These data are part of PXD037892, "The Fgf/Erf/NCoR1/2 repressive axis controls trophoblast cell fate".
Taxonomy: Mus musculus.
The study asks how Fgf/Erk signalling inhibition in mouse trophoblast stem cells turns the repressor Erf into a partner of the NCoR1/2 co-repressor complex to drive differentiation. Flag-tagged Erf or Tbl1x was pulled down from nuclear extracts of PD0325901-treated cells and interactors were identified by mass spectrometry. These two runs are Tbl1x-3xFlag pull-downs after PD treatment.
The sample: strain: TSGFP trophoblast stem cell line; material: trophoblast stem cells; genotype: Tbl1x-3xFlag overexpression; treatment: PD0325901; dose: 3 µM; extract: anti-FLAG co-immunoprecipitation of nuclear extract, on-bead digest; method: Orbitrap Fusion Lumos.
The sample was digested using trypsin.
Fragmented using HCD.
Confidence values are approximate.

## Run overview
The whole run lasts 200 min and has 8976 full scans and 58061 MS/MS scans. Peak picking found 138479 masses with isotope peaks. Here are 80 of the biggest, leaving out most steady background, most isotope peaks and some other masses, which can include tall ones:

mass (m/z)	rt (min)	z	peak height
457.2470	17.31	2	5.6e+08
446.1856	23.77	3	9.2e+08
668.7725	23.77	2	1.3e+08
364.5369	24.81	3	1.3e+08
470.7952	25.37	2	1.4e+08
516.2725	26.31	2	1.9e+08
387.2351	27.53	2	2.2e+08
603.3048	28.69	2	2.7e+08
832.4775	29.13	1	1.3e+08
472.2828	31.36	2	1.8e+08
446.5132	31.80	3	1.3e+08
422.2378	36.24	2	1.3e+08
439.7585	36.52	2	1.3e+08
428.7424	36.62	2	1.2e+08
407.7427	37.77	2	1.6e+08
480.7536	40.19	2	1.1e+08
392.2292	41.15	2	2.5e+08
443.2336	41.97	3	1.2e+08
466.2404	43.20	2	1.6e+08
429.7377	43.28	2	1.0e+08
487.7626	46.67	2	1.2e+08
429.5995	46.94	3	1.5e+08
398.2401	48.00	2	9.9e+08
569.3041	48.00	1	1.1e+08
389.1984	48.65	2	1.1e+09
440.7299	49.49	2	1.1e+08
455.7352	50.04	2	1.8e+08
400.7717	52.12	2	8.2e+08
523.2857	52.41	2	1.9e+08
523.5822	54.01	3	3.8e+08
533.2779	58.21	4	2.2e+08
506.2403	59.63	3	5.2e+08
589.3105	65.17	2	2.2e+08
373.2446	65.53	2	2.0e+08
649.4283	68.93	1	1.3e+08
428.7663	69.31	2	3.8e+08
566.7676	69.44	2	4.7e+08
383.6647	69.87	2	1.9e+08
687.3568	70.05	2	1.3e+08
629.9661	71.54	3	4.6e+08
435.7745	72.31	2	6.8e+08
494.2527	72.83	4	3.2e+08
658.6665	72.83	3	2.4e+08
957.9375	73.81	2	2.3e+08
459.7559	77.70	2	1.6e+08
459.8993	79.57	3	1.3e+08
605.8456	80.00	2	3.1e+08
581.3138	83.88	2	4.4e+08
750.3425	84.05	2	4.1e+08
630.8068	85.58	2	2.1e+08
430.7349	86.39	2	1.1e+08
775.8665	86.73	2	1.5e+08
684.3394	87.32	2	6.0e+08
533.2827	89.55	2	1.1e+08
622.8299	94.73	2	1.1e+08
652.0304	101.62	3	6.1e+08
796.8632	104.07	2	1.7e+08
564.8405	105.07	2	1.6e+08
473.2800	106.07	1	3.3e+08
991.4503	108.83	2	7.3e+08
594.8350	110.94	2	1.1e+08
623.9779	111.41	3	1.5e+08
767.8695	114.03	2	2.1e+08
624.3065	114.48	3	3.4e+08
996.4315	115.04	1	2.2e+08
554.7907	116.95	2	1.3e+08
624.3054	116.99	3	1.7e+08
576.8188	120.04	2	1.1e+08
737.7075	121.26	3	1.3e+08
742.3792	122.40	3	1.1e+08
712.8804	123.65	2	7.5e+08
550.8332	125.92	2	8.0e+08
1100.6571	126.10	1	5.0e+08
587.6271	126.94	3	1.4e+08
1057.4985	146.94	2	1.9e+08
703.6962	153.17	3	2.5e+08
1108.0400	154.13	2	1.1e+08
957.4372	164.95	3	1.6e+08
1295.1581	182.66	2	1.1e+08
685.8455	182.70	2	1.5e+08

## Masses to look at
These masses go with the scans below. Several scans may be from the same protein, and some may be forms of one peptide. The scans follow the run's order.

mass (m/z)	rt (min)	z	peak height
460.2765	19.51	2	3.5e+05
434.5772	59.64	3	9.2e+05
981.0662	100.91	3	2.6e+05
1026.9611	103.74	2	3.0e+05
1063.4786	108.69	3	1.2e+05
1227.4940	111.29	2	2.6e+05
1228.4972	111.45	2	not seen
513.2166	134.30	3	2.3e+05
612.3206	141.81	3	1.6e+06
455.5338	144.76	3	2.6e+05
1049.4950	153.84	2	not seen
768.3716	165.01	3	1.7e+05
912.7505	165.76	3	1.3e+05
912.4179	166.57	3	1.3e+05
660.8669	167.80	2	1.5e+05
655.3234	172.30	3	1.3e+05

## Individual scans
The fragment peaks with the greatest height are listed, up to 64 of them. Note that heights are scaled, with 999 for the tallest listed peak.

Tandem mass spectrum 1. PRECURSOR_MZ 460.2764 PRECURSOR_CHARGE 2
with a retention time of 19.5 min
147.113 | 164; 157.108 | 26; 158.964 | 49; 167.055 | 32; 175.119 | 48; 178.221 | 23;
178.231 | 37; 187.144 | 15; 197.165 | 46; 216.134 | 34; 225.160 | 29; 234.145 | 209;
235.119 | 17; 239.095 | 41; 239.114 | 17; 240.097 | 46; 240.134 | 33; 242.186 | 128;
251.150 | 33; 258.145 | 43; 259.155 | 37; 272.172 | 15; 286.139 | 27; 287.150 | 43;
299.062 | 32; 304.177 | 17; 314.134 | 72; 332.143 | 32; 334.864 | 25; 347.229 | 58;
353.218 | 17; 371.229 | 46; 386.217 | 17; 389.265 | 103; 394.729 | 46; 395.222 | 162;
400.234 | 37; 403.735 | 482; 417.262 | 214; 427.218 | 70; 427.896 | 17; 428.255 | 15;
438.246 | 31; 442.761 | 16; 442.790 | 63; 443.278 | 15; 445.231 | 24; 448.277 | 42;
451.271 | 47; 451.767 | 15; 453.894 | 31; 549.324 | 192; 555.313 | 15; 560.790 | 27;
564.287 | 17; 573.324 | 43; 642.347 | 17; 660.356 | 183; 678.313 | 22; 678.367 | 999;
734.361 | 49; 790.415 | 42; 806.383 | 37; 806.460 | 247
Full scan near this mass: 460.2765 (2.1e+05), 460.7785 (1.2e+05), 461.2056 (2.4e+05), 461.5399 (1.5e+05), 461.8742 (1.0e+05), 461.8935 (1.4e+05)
Assigned peaks:
y1 +K	147.11
y2 +S	234.15
y3 +I	347.23
y4 +T	448.28
y5 +T	549.32
y6 +E	678.37
y7 +K	806.46
y7++	403.74
b2 +LK	242.19
b3 +E	371.23
b5 +TT	573.32
y2-H2O	216.13
y6-H2O	660.36
y7-H2O++	394.73
y7-NH3++	395.22
b2-NH3	225.16
b3-H2O	353.22
b5-H2O	555.31
precursor-H2O++	451.27
precursor-NH3++	451.77
KE-H2O internal	240.13
KE internal	258.15
ETT-H2O internal	314.13
ETT internal	332.14
ETTI internal	445.23
Possible sequences:
1. LKETTISK (99%)
Protein: WD repeat-containing protein 3 (Wdr3, Q8BHB4)

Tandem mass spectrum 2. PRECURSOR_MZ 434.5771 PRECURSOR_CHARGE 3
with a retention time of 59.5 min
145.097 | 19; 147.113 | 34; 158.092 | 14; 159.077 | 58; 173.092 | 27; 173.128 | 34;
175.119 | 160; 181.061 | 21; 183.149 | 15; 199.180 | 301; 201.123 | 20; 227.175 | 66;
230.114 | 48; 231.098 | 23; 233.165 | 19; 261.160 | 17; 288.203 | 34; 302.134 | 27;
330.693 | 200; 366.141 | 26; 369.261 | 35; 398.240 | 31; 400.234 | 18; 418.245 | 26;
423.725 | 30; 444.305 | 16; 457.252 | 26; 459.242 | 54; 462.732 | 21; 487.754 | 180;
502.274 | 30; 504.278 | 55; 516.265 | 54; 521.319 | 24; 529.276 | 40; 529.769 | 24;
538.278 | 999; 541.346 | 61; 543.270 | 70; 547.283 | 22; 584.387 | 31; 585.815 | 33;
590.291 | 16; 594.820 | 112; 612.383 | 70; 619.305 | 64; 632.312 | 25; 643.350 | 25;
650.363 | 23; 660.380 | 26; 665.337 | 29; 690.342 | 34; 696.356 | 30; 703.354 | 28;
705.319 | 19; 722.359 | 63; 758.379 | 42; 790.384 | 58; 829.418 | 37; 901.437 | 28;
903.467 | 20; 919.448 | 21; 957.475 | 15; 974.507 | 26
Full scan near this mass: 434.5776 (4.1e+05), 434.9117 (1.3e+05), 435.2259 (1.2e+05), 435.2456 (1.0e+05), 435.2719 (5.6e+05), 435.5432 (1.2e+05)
Assigned peaks: no ion series assigned
Possible sequences: no reliable match

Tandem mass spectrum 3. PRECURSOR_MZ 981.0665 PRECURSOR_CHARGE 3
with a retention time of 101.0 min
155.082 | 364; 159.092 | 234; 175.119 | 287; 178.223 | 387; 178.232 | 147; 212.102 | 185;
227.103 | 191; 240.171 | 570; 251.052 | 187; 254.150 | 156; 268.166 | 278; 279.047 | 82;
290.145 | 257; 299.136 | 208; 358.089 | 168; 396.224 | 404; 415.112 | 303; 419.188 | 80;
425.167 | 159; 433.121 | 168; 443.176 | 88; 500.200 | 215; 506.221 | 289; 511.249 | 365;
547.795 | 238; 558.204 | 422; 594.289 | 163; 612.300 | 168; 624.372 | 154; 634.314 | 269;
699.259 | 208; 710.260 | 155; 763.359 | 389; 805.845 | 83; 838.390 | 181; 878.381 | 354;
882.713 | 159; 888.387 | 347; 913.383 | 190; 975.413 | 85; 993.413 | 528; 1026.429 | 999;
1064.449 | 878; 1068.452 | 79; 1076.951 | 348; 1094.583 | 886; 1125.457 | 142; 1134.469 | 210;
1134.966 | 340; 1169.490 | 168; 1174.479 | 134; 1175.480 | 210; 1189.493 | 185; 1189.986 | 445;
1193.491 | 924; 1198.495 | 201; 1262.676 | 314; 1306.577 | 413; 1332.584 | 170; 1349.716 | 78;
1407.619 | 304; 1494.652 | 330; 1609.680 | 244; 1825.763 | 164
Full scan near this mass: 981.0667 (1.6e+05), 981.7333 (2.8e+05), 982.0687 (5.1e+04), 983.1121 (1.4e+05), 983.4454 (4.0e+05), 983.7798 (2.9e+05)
Assigned peaks:
y1 +R	175.12
y2 +D	290.15
y3 +E	419.19
y4 +S	506.22
y5 +K	634.31
y6 +E	763.36
y7 +D	878.38
y8 +D	993.41
y9 +A	1064.45
y10 +E	1193.49
y11 +L	1306.58
y12 +T	1407.62
y13 +S	1494.65
y14 +D	1609.68
y16 +SE	1825.76
y16++	913.38
y18++ +PE	1026.43
y19++ +T	1076.95
y20++ +D	1134.47
y21++ +Q	1198.50
y24+++ +PGI	888.39
b2 +EC(mmts)	279.05
b4 +PG	433.12
y10-H2O	1175.48
y20-H2O++	1125.46
y21-H2O++	1189.49
y21-NH3++	1189.99
b3-H2O	358.09
b4-H2O	415.11
a2	251.05
PG internal	155.08
PE internal	227.10
PGI internal	268.17
PGIQ internal	396.22
DTPE internal	443.18
PGIQD internal	511.25
PESED internal	558.20
PGIQDT internal	612.30
y20++ isotope	1134.97
Possible sequences:
1. EC(mmts)PGIQDTPESEDSTLEADDEKSEDR (99%)
Protein: WD repeat-containing protein 3 (Wdr3, Q8BHB4)

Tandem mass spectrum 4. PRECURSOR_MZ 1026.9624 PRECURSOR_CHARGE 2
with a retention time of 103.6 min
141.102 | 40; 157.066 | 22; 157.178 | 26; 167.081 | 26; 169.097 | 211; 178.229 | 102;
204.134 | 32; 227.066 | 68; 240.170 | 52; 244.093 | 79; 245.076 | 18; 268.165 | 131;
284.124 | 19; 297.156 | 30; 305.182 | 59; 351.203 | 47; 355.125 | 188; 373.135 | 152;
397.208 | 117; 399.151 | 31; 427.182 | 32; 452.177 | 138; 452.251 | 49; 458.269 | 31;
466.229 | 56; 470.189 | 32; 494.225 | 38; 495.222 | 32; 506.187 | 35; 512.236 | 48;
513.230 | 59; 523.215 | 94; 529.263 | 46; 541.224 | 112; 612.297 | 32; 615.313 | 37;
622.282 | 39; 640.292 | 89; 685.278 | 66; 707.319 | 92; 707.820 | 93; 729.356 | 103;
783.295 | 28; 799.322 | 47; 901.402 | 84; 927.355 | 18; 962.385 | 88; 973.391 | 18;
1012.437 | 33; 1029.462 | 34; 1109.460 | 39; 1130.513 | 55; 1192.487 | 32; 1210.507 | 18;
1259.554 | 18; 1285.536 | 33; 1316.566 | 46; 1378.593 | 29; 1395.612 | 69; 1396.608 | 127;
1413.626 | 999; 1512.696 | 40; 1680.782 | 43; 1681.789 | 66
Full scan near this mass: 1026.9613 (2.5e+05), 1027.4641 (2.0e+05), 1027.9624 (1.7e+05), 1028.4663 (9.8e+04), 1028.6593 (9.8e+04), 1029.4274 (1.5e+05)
Assigned peaks:
y2 +GK	204.13
y3 +T	305.18
y4 +F	452.25
y5 +Y	615.31
y6 +N	729.36
y8 +GD	901.40
y9 +Q	1029.46
y10 +T	1130.51
y11 +E	1259.55
y12 +G	1316.57
y13 +P	1413.63
y13++	707.32
y14 +V	1512.70
y16 +PA	1680.78
b2 +ED	245.08
b3 +Q	373.14
b4 +P	470.19
b5 +A	541.22
b6 +V	640.29
y9-NH3	1012.44
y13-H2O	1395.61
y13-NH3	1396.61
b2-H2O	227.07
b3-H2O	355.13
b4-H2O	452.18
b5-H2O	523.22
b6-H2O	622.28
a5	513.23
a6	612.30
PA-CO internal	141.10
PA internal	169.10
DQ internal	244.09
PAV internal	268.17
PGE internal	284.12
QPA internal	297.16
y13++ isotope	707.82
y16 isotope	1681.79
Possible sequences:
1. EDQPAVPGETQGDNYFTGK (99%)
Protein: WD repeat-containing protein 3 (Wdr3, Q8BHB4)

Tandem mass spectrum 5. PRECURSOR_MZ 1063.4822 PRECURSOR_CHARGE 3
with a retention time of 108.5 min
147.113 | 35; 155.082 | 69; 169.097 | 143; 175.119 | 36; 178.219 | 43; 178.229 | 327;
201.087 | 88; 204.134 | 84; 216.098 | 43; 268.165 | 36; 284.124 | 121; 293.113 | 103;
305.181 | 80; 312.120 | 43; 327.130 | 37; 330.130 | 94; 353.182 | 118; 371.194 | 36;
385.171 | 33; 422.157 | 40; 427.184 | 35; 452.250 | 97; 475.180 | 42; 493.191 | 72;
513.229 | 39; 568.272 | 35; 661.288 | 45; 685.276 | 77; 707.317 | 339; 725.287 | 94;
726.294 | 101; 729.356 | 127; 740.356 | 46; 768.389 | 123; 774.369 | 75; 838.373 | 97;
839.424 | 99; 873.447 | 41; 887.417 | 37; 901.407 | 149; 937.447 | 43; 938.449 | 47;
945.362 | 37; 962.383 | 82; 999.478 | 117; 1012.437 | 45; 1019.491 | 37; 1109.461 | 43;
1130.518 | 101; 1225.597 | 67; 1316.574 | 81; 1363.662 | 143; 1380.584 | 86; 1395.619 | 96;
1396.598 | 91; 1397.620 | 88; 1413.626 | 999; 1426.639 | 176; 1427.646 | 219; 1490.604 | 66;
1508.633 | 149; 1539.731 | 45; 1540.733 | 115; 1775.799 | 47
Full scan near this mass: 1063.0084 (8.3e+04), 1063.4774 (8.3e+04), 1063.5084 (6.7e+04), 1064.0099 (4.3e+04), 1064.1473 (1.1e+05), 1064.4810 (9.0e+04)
Relative to scan 4, the neutral mass is about 1135.51 Da heavier. Shared peaks include scan 4's y3, y4, y6, y8, y10, y12, y13 and y13++. Shifted by that mass: that scan's b2 to 1380.58 (b12 here), b3 to 1508.63 (b13 here), b6 to 1775.80 (b16 here).
Assigned peaks:
y1 +K	147.11
y2 +G	204.13
y3 +T	305.18
y4 +F	452.25
y6 +NY	729.36
y8 +GD	901.41
y10 +TQ	1130.52
y12 +GE	1316.57
y13 +P	1413.63
y13++	707.32
b2 +EA	201.09
b3 +E	330.13
b4 +Y	493.19
b12	1380.58
b13 +Q	1508.63
b16 +PAV	1775.80
y9-NH3	1012.44
y13-H2O	1395.62
y13-NH3	1396.60
b3-H2O	312.12
b4-H2O	475.18
PG internal	155.08
PA internal	169.10
PAV internal	268.17
PGE internal	284.12
EY internal	293.11
PGET internal	385.17
EYE internal	422.16
PGETQ internal	513.23
Possible sequences:
1. EAEYEESVAKEDQPAVPGETQGDNYFTGK (99%)
Protein: WD repeat-containing protein 3 (Wdr3, Q8BHB4)

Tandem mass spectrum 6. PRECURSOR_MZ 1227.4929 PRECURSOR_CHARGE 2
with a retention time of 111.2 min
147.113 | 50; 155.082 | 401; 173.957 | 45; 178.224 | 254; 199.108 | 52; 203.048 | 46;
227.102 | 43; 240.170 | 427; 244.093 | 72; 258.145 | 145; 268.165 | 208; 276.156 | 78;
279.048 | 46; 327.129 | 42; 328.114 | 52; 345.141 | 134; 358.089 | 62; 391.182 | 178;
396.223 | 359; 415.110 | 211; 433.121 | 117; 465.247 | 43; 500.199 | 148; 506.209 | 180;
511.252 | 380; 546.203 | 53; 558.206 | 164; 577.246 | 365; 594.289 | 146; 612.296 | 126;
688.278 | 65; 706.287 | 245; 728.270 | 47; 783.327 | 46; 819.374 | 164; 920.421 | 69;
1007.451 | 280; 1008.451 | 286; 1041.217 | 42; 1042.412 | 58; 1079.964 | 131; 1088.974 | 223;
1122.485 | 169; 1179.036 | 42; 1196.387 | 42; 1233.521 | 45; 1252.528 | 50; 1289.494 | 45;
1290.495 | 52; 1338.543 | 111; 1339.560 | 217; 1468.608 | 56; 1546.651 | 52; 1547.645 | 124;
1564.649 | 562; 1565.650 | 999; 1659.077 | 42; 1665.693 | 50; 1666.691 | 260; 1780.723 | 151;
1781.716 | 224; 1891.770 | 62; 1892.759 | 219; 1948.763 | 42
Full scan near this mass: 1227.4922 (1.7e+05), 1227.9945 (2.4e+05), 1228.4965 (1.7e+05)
Relative to scan 3, the neutral mass is about 487.21 Da lighter. The peaks in common include that scan's b2 and b4. Shifted by that mass: that scan's y5 to 147.11 (y1 here), y6 to 276.16 (y2 here), y7 to 391.18 (y3 here), y8 to 506.21 (y4 here), y9 to 577.25 (y5 here).
Assigned peaks:
y1 +K	147.11
y2 +E	276.16
y3 +D	391.18
y4 +D	506.21
y5 +A	577.25
y6 +E	706.29
y7 +L	819.37
y8 +T	920.42
y9 +S	1007.45
y10 +D	1122.49
y12 +SE	1338.54
y14 +PE	1564.65
y15 +T	1665.69
y16 +D	1780.72
b2 +EC(mmts)	279.05
b4 +PG	433.12
b5 +I	546.20
b18	1948.76
y2-H2O	258.15
y6-H2O	688.28
y11-H2O	1233.52
y14-H2O	1546.65
y17-NH3	1891.77
y20-NH3++	1079.96
b3-H2O	358.09
b4-H2O	415.11
PGI internal	268.17
QDT-H2O internal	327.13
QDT internal	345.14
PGIQ internal	396.22
PGIQD internal	511.25
PESED internal	558.21
PGIQDT internal	612.30
y9 isotope	1008.45
y14 isotope	1565.65
y16 isotope	1781.72
Possible sequences:
1. EC(mmts)PGIQDTPESEDSTLEADDEK (99%)
Protein: WD repeat-containing protein 3 (Wdr3, Q8BHB4)

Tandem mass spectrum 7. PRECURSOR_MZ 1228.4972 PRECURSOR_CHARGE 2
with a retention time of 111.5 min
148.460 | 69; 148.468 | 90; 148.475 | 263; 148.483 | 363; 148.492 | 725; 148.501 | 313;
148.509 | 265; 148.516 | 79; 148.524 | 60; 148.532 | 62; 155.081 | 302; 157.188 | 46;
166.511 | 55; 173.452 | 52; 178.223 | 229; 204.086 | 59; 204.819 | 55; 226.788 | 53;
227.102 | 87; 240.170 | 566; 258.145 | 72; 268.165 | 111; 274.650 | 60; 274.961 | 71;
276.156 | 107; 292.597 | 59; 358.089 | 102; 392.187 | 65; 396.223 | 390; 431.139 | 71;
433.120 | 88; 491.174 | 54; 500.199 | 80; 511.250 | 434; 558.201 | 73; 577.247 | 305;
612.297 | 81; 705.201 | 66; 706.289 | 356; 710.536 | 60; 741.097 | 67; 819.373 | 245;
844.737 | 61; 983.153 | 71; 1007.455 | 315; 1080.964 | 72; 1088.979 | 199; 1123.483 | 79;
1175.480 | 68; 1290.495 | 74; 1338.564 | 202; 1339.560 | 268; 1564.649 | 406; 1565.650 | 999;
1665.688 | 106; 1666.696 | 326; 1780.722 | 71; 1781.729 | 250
Assigned peaks:
y2 +EK	276.16
y5 +ADD	577.25
y6 +E	706.29
y7 +L	819.37
y9 +ST	1007.46
y12 +SED	1338.56
y14 +PE	1564.65
y15 +T	1665.69
y16 +D	1780.72
b4	433.12
y2-H2O	258.15
b3-H2O	358.09
PGI internal	268.17
PGIQ internal	396.22
EADD internal	431.14
PGIQD internal	511.25
PESED internal	558.20
PGIQDT internal	612.30
y12 isotope	1339.56
y14 isotope	1565.65
y15 isotope	1666.70
y16 isotope	1781.73
Possible sequences:
1. EC(mmts)PGIQDTPESEDSTLEADDEK isolated at M+2 (90%)
Protein: WD repeat-containing protein 3 (Wdr3, Q8BHB4)

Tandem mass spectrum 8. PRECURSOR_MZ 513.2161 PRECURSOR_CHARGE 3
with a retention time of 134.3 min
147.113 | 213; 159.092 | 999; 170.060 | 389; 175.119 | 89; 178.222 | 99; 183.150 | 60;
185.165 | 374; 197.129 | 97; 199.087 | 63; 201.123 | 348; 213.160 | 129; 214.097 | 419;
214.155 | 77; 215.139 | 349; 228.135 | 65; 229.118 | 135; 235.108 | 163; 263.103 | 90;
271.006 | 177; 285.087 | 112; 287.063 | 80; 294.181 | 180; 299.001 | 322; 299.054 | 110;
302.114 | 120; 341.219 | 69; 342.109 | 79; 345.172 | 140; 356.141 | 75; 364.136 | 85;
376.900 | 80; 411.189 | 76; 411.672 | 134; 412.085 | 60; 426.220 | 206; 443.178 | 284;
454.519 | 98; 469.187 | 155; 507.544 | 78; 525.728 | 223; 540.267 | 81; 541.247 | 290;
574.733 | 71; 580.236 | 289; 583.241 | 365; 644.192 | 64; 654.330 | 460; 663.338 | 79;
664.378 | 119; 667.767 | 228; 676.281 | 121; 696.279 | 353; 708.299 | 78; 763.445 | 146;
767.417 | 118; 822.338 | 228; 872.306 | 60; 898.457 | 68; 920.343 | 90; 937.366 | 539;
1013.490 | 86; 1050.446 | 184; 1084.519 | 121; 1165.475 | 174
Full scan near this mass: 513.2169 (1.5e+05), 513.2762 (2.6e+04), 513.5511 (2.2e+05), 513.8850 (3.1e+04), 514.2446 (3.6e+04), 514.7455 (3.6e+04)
Assigned peaks:
y1 +K	147.11
y2 +F	294.18
y3 +C(mmts)	443.18
y4 +H	580.24
y5 +Q	708.30
y6 +N	822.34
y6++	411.67
y7 +D	937.37
y7++	469.19
y8 +L	1050.45
y8++	525.73
y9 +D	1165.48
y9++	583.24
y10++ +W	676.28
y7-NH3	920.34
y9-NH3++	574.73
y10-NH3++	667.77
a2	345.17
precursor-NH3+++	507.54
DL-CO internal	201.12
DL internal	229.12
HC(mmts) internal	287.06
WD internal	302.11
immonium W	159.09
Possible sequences:
1. WWDLDNQHC(mmts)FK (99%)
Protein: WD repeat-containing protein 3 (Wdr3, Q8BHB4)

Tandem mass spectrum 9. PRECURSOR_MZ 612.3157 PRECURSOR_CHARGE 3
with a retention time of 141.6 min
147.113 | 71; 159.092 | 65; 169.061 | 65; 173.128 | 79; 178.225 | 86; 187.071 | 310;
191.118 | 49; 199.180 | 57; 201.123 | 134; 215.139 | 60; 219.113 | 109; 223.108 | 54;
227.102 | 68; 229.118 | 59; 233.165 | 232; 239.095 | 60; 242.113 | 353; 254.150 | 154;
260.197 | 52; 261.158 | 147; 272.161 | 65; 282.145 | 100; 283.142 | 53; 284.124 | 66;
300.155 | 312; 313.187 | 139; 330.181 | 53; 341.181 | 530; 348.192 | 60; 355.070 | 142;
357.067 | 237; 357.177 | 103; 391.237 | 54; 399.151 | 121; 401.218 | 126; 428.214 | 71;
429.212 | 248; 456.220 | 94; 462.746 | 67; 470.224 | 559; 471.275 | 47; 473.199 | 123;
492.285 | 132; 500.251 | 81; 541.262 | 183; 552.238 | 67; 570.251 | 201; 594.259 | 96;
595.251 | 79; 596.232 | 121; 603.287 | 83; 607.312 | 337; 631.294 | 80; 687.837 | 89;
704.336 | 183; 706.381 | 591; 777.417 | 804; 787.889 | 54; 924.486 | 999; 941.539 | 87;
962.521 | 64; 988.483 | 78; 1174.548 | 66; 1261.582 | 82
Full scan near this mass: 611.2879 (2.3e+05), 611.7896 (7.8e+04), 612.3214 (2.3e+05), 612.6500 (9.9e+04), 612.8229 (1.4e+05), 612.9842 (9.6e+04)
Assigned peaks:
y1 +K	147.11
y4 +N(deam)GH	456.22
y5 +F	603.29
y6 +T	704.34
y9 +GNI	988.48
y11 +GE	1174.55
y12 +S	1261.58
y12++	631.29
y13++ +L	687.84
y15++ +SL	787.89
b2 +IF	261.16
b3 +S	348.19
b3-H2O	330.18
a2	233.17
Possible sequences:
1. IFSLLSGEGNITFN(deam)GHK (85%)
2. anything else (15%)
Protein: WD repeat-containing protein 3 (Wdr3, Q8BHB4)

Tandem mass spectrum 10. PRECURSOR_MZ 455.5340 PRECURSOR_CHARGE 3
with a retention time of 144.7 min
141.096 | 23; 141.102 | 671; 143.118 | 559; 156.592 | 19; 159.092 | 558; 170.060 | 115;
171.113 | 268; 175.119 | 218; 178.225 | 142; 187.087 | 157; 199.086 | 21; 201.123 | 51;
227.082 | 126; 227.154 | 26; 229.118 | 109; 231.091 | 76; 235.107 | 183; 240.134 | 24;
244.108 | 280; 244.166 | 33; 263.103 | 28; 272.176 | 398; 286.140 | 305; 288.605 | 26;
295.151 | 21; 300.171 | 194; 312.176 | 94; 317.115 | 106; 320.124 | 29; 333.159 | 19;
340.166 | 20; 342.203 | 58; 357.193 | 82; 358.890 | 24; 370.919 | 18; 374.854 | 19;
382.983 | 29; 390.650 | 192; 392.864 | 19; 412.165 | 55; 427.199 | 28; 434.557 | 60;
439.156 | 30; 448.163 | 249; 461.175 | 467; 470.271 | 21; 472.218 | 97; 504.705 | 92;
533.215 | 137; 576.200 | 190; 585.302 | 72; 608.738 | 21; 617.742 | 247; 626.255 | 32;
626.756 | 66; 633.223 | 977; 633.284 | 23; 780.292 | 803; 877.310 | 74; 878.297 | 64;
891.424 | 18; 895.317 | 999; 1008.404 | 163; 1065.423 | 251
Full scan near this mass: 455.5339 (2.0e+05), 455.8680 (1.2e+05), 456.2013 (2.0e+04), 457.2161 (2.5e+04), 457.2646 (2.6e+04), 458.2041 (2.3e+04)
Assigned peaks:
y1 +R	175.12
y2 +H	312.18
y2++	156.59
y3 +C(mmts)	461.18
y3++	231.09
y4 +D	576.20
y4++	288.61
y5 +G	633.22
y5++	317.12
y6 +F	780.29
y6++	390.65
y7 +D	895.32
y7++	448.16
y8 +L	1008.40
y8++	504.71
y9 +G	1065.42
y9++	533.22
y10++ +W	626.26
b2 +IW	300.17
b3 +G	357.19
b5 +LD	585.30
y2-NH3	295.15
y7-H2O	877.31
y7-NH3	878.30
y7-H2O++	439.16
y10-NH3++	617.74
a2	272.18
GL-CO internal	143.12
GL internal	171.11
LD-CO internal	201.12
LD internal	229.12
DF-CO internal	235.11
WG internal	244.11
DF internal	263.10
GLD internal	286.14
DFG internal	320.12
WGLD internal	472.22
immonium W	159.09
Possible sequences:
1. IWGLDFGDC(mmts)HR (99%)
Protein: WD repeat-containing protein 3 (Wdr3, Q8BHB4)

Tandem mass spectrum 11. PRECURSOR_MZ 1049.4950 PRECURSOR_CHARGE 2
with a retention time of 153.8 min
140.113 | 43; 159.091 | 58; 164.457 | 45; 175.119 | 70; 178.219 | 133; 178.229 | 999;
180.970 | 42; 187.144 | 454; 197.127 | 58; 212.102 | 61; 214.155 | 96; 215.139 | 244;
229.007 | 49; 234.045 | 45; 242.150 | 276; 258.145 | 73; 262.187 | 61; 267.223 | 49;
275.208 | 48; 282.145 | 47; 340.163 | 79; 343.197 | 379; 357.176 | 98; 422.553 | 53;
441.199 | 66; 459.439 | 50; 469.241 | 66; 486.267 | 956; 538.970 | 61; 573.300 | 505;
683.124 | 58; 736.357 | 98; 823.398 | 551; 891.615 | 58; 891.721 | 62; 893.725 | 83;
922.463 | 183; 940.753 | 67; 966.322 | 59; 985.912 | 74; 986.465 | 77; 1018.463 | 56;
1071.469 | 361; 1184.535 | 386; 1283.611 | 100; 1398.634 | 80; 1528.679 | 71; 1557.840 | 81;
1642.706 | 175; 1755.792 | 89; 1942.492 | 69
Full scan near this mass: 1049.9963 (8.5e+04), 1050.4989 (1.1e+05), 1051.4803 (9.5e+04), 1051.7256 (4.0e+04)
Assigned peaks:
y4	486.27
y5 +S	573.30
y6 +Y	736.36
y7 +S	823.40
y8 +V	922.46
y10 +LC(mmts)	1184.54
y11 +V	1283.61
y12 +D	1398.63
y14 +DE	1642.71
y15 +L	1755.79
b2 +TL	215.14
b3 +Q	343.20
y2-NH3	258.15
y4-NH3	469.24
b2-H2O	197.13
a2	187.14
PN internal	212.10
LQ-CO internal	214.16
LQ internal	242.15
PNQ internal	340.16
QLD internal	357.18
Possible sequences:
1. TLQLDEDVLC(mmts)VSYSPNQK (99%)
Protein: WD repeat-containing protein 3 (Wdr3, Q8BHB4)

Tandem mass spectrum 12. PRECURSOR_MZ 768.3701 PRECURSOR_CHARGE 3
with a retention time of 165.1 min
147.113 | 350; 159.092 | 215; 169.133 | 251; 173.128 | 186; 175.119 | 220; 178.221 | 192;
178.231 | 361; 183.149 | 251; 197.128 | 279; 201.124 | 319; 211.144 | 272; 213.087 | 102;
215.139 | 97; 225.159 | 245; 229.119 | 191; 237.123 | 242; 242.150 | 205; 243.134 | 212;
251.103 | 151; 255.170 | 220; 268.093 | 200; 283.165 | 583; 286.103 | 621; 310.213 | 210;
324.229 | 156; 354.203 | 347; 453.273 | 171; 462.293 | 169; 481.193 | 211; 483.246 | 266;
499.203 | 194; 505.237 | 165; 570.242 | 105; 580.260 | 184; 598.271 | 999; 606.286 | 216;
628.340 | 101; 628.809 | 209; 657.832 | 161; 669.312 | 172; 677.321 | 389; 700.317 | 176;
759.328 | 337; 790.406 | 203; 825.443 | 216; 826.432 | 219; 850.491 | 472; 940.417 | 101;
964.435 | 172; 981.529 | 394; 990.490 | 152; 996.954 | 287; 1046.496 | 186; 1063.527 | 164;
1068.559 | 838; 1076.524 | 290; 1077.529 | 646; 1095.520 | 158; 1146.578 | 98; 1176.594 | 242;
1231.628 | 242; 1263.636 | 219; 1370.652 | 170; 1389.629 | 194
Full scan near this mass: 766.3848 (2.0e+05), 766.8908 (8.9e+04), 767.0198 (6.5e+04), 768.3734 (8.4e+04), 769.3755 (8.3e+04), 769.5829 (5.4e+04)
Assigned peaks:
y1 +R	175.12
y5	505.24
y6 +T	606.29
y7 +A	677.32
y8 +I	790.41
y12	1146.58
b2 +LP	211.14
b3 +V	310.21
a2	183.15
Possible sequences:
1. LPVLC(mmts)MDISHDGALIATGSADR isolated at M+2 (90%)
Protein: WD repeat-containing protein 3 (Wdr3, Q8BHB4)

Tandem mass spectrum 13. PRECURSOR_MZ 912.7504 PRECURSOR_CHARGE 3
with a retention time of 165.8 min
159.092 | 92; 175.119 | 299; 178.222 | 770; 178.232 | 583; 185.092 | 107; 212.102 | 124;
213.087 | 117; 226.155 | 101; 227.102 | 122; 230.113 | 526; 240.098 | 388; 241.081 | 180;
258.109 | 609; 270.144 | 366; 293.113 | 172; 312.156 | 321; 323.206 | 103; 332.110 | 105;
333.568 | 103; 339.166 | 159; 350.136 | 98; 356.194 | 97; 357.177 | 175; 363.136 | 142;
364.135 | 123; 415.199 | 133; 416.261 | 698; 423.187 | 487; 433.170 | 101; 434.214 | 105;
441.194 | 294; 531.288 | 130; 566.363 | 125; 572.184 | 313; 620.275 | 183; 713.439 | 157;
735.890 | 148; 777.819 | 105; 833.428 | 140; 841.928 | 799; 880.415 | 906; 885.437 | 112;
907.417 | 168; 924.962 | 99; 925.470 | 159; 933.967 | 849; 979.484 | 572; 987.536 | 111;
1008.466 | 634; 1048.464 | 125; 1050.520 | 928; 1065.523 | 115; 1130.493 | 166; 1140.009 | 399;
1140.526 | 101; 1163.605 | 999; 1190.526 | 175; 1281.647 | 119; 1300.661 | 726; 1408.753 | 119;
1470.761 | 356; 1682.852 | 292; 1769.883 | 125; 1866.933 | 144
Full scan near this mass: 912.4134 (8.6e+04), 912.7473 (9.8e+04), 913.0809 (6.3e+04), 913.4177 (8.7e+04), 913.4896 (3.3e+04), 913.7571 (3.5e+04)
Assigned peaks:
y1 +R	175.12
y4 +GAI	416.26
y5 +D	531.29
y8 +GYE	880.42
y9 +V	979.48
y10 +A	1050.52
y11 +L	1163.61
y12 +H	1300.66
y14 +GL	1470.76
y14++	735.89
y16 +PD	1682.85
y16++	841.93
y17 +S	1769.88
y17++	885.44
y18 +P	1866.93
y18++	933.97
y19++ +C(mmts)	1008.47
b2 +QE	258.11
b3 +V	357.18
y18-H2O++	924.96
y21-H2O++	1130.49
b2-H2O	240.10
b2-NH3	241.08
b3-H2O	339.17
b4-NH3	441.19
b14-H2O++	777.82
a2	230.11
PS internal	185.09
PD internal	213.09
YE internal	293.11
GYE internal	350.14
TC(mmts)L internal	364.14
y18-H2O++ isotope	925.47
Possible sequences:
1. QEVTC(mmts)LC(mmts)PSPDGLHLAVGYEDGAIR isolated at M+1 (99%)
Protein: WD repeat-containing protein 3 (Wdr3, Q8BHB4)

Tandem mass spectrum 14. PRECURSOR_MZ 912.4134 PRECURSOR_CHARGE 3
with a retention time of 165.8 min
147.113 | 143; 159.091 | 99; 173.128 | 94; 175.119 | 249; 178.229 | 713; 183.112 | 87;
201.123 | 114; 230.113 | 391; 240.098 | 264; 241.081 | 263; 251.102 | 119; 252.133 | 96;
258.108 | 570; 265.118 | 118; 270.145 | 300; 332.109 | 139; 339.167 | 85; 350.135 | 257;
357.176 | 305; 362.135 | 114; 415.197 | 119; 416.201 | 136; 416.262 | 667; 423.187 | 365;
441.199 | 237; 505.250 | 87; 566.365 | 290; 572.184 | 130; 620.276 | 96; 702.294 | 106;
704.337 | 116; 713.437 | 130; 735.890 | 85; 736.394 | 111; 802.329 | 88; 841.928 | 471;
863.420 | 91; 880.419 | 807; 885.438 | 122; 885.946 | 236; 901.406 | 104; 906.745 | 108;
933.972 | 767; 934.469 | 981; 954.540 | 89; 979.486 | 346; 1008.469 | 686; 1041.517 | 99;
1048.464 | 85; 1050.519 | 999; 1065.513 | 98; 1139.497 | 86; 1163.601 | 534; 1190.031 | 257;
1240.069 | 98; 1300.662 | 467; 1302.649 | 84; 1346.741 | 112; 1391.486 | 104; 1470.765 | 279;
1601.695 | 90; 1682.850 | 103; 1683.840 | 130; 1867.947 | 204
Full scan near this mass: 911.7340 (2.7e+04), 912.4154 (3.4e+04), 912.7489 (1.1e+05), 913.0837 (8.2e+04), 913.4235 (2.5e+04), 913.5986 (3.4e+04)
Assigned peaks:
y1 +R	175.12
y4 +GAI	416.26
y8	880.42
y9 +V	979.49
y10 +A	1050.52
y11 +L	1163.60
y12 +H	1300.66
y14 +GL	1470.77
y14++	735.89
y16 +PD	1682.85
y16++	841.93
y17++ +S	885.44
y18++ +P	933.97
y19++ +C(mmts)	1008.47
y21++ +C(mmts)L	1139.50
y22++ +T	1190.03
b2 +QE	258.11
b3 +V	357.18
b2-H2O	240.10
b2-NH3	241.08
b3-H2O	339.17
b4-NH3	441.20
b6-H2O	702.29
a2	230.11
precursor-NH3+++	906.75
VT-CO internal	173.13
VT-H2O internal	183.11
VT internal	201.12
GYE internal	350.14
y14++ isotope	736.39
y17++ isotope	885.95
y18++ isotope	934.47
y16 isotope	1683.84
Possible sequences:
1. QEVTC(mmts)LC(mmts)PSPDGLHLAVGYEDGAIR (99%)
Protein: WD repeat-containing protein 3 (Wdr3, Q8BHB4)

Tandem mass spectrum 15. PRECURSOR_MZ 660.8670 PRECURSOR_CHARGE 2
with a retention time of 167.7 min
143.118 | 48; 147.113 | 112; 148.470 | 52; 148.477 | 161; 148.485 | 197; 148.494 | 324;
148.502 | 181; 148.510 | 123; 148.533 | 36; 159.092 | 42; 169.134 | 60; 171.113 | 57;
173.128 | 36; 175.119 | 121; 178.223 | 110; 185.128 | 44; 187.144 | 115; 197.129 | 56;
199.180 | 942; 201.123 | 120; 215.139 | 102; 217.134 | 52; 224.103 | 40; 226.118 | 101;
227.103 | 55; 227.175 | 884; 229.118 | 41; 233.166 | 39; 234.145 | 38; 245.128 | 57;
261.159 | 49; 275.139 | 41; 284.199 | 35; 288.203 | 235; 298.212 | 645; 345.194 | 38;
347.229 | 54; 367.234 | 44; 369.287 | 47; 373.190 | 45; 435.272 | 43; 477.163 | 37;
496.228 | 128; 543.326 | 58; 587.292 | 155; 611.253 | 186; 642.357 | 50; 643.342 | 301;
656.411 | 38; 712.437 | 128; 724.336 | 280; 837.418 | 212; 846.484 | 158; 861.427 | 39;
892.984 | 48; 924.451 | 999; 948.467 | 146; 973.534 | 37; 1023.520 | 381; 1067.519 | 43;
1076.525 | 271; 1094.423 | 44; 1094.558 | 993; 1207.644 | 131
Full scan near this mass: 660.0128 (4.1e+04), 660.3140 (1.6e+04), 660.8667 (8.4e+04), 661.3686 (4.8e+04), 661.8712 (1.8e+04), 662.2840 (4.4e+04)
Assigned peaks:
y1 +K	147.11
y3 +TV	347.23
y4 +C(mmts)	496.23
y5 +D	611.25
y6 +L	724.34
y7 +L	837.42
y8 +S	924.45
y9 +V	1023.52
y10 +A	1094.56
y11 +L	1207.64
b2 +LL	227.18
b3 +A	298.21
a2	199.18
AV-CO internal	143.12
AV internal	171.11
SL-CO internal	173.13
LA internal	185.13
SL internal	201.12
LD internal	229.12
LAV internal	284.20
Possible sequences:
1. LLAVSLLDC(mmts)TVK (99%)
Protein: WD repeat-containing protein 3 (Wdr3, Q8BHB4)

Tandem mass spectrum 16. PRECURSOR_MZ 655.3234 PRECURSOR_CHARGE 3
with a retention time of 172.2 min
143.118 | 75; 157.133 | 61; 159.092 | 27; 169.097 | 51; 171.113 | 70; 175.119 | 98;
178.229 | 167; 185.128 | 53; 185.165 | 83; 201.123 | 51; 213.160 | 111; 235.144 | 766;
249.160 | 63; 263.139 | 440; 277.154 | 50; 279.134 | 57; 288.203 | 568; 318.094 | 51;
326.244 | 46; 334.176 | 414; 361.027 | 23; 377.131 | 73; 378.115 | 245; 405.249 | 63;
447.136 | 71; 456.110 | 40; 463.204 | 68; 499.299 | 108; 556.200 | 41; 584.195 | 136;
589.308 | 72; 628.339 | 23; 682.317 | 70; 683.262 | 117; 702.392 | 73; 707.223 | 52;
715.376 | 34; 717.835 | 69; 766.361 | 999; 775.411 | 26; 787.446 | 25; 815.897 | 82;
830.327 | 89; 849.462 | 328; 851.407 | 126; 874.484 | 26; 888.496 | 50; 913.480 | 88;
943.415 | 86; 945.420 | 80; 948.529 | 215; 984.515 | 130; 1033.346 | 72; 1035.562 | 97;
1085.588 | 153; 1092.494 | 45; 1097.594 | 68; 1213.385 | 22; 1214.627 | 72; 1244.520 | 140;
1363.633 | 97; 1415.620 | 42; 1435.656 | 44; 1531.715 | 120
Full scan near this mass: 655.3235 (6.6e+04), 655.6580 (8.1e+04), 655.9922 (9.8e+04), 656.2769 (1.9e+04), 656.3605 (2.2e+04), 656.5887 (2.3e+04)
Assigned peaks:
y1 +R	175.12
y2 +L	288.20
y4 +WD	589.31
y5 +I	702.39
y6 +F	849.46
y7 +V	948.53
y8 +H	1085.59
y9 +E	1214.63
y10 +C(mmts)	1363.63
y10++	682.32
y11++ +A	717.84
y12 +P	1531.72
y12++	766.36
y13++ +V	815.90
y14++ +A	851.41
b2 +YV	263.14
b3 +A	334.18
a2	235.14
VA-CO internal	143.12
PA internal	169.10
VA internal	171.11
PAC(mmts) internal	318.09
PAC(mmts)E internal	447.14
PAC(mmts)EH internal	584.20
PAC(mmts)EHV internal	683.26
immonium W	159.09
Possible sequences:
1. YVAVPAC(mmts)EHVFIWDLR (99%)
Protein: WD repeat-containing protein 3 (Wdr3, Q8BHB4)

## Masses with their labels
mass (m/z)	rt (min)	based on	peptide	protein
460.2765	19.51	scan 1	LKETTISK	Wdr3
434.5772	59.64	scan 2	no label	-
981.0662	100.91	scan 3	EC(mmts)PGIQDTPESEDSTLEADDEKSEDR	Wdr3
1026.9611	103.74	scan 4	EDQPAVPGETQGDNYFTGK	Wdr3
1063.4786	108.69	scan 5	EAEYEESVAKEDQPAVPGETQGDNYFTGK	Wdr3
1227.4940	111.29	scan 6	EC(mmts)PGIQDTPESEDSTLEADDEK	Wdr3
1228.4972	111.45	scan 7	EC(mmts)PGIQDTPESEDSTLEADDEK isolated at M+2	Wdr3
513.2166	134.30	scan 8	WWDLDNQHC(mmts)FK	Wdr3
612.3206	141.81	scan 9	IFSLLSGEGNITFN(deam)GHK	Wdr3
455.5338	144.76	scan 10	IWGLDFGDC(mmts)HR	Wdr3
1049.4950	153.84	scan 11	TLQLDEDVLC(mmts)VSYSPNQK	Wdr3
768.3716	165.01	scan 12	LPVLC(mmts)MDISHDGALIATGSADR isolated at M+2	Wdr3
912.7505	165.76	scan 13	QEVTC(mmts)LC(mmts)PSPDGLHLAVGYEDGAIR isolated at M+1	Wdr3
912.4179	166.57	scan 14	QEVTC(mmts)LC(mmts)PSPDGLHLAVGYEDGAIR	Wdr3
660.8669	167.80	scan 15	LLAVSLLDC(mmts)TVK	Wdr3
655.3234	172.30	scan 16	YVAVPAC(mmts)EHVFIWDLR	Wdr3

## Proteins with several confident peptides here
- Scans 1, 3, 4, 5, 6, 7, 8, 9, 10, 11, 12, 13, 14, 15 and 16: 13 peptides of WD repeat-containing protein 3 (Wdr3, Q8BHB4). These scans cover residues 38-53, 66-107, 175-185, 239-264, 544-573, 591-612, 616-626, 719-747 and 879-886 of its 942 residues.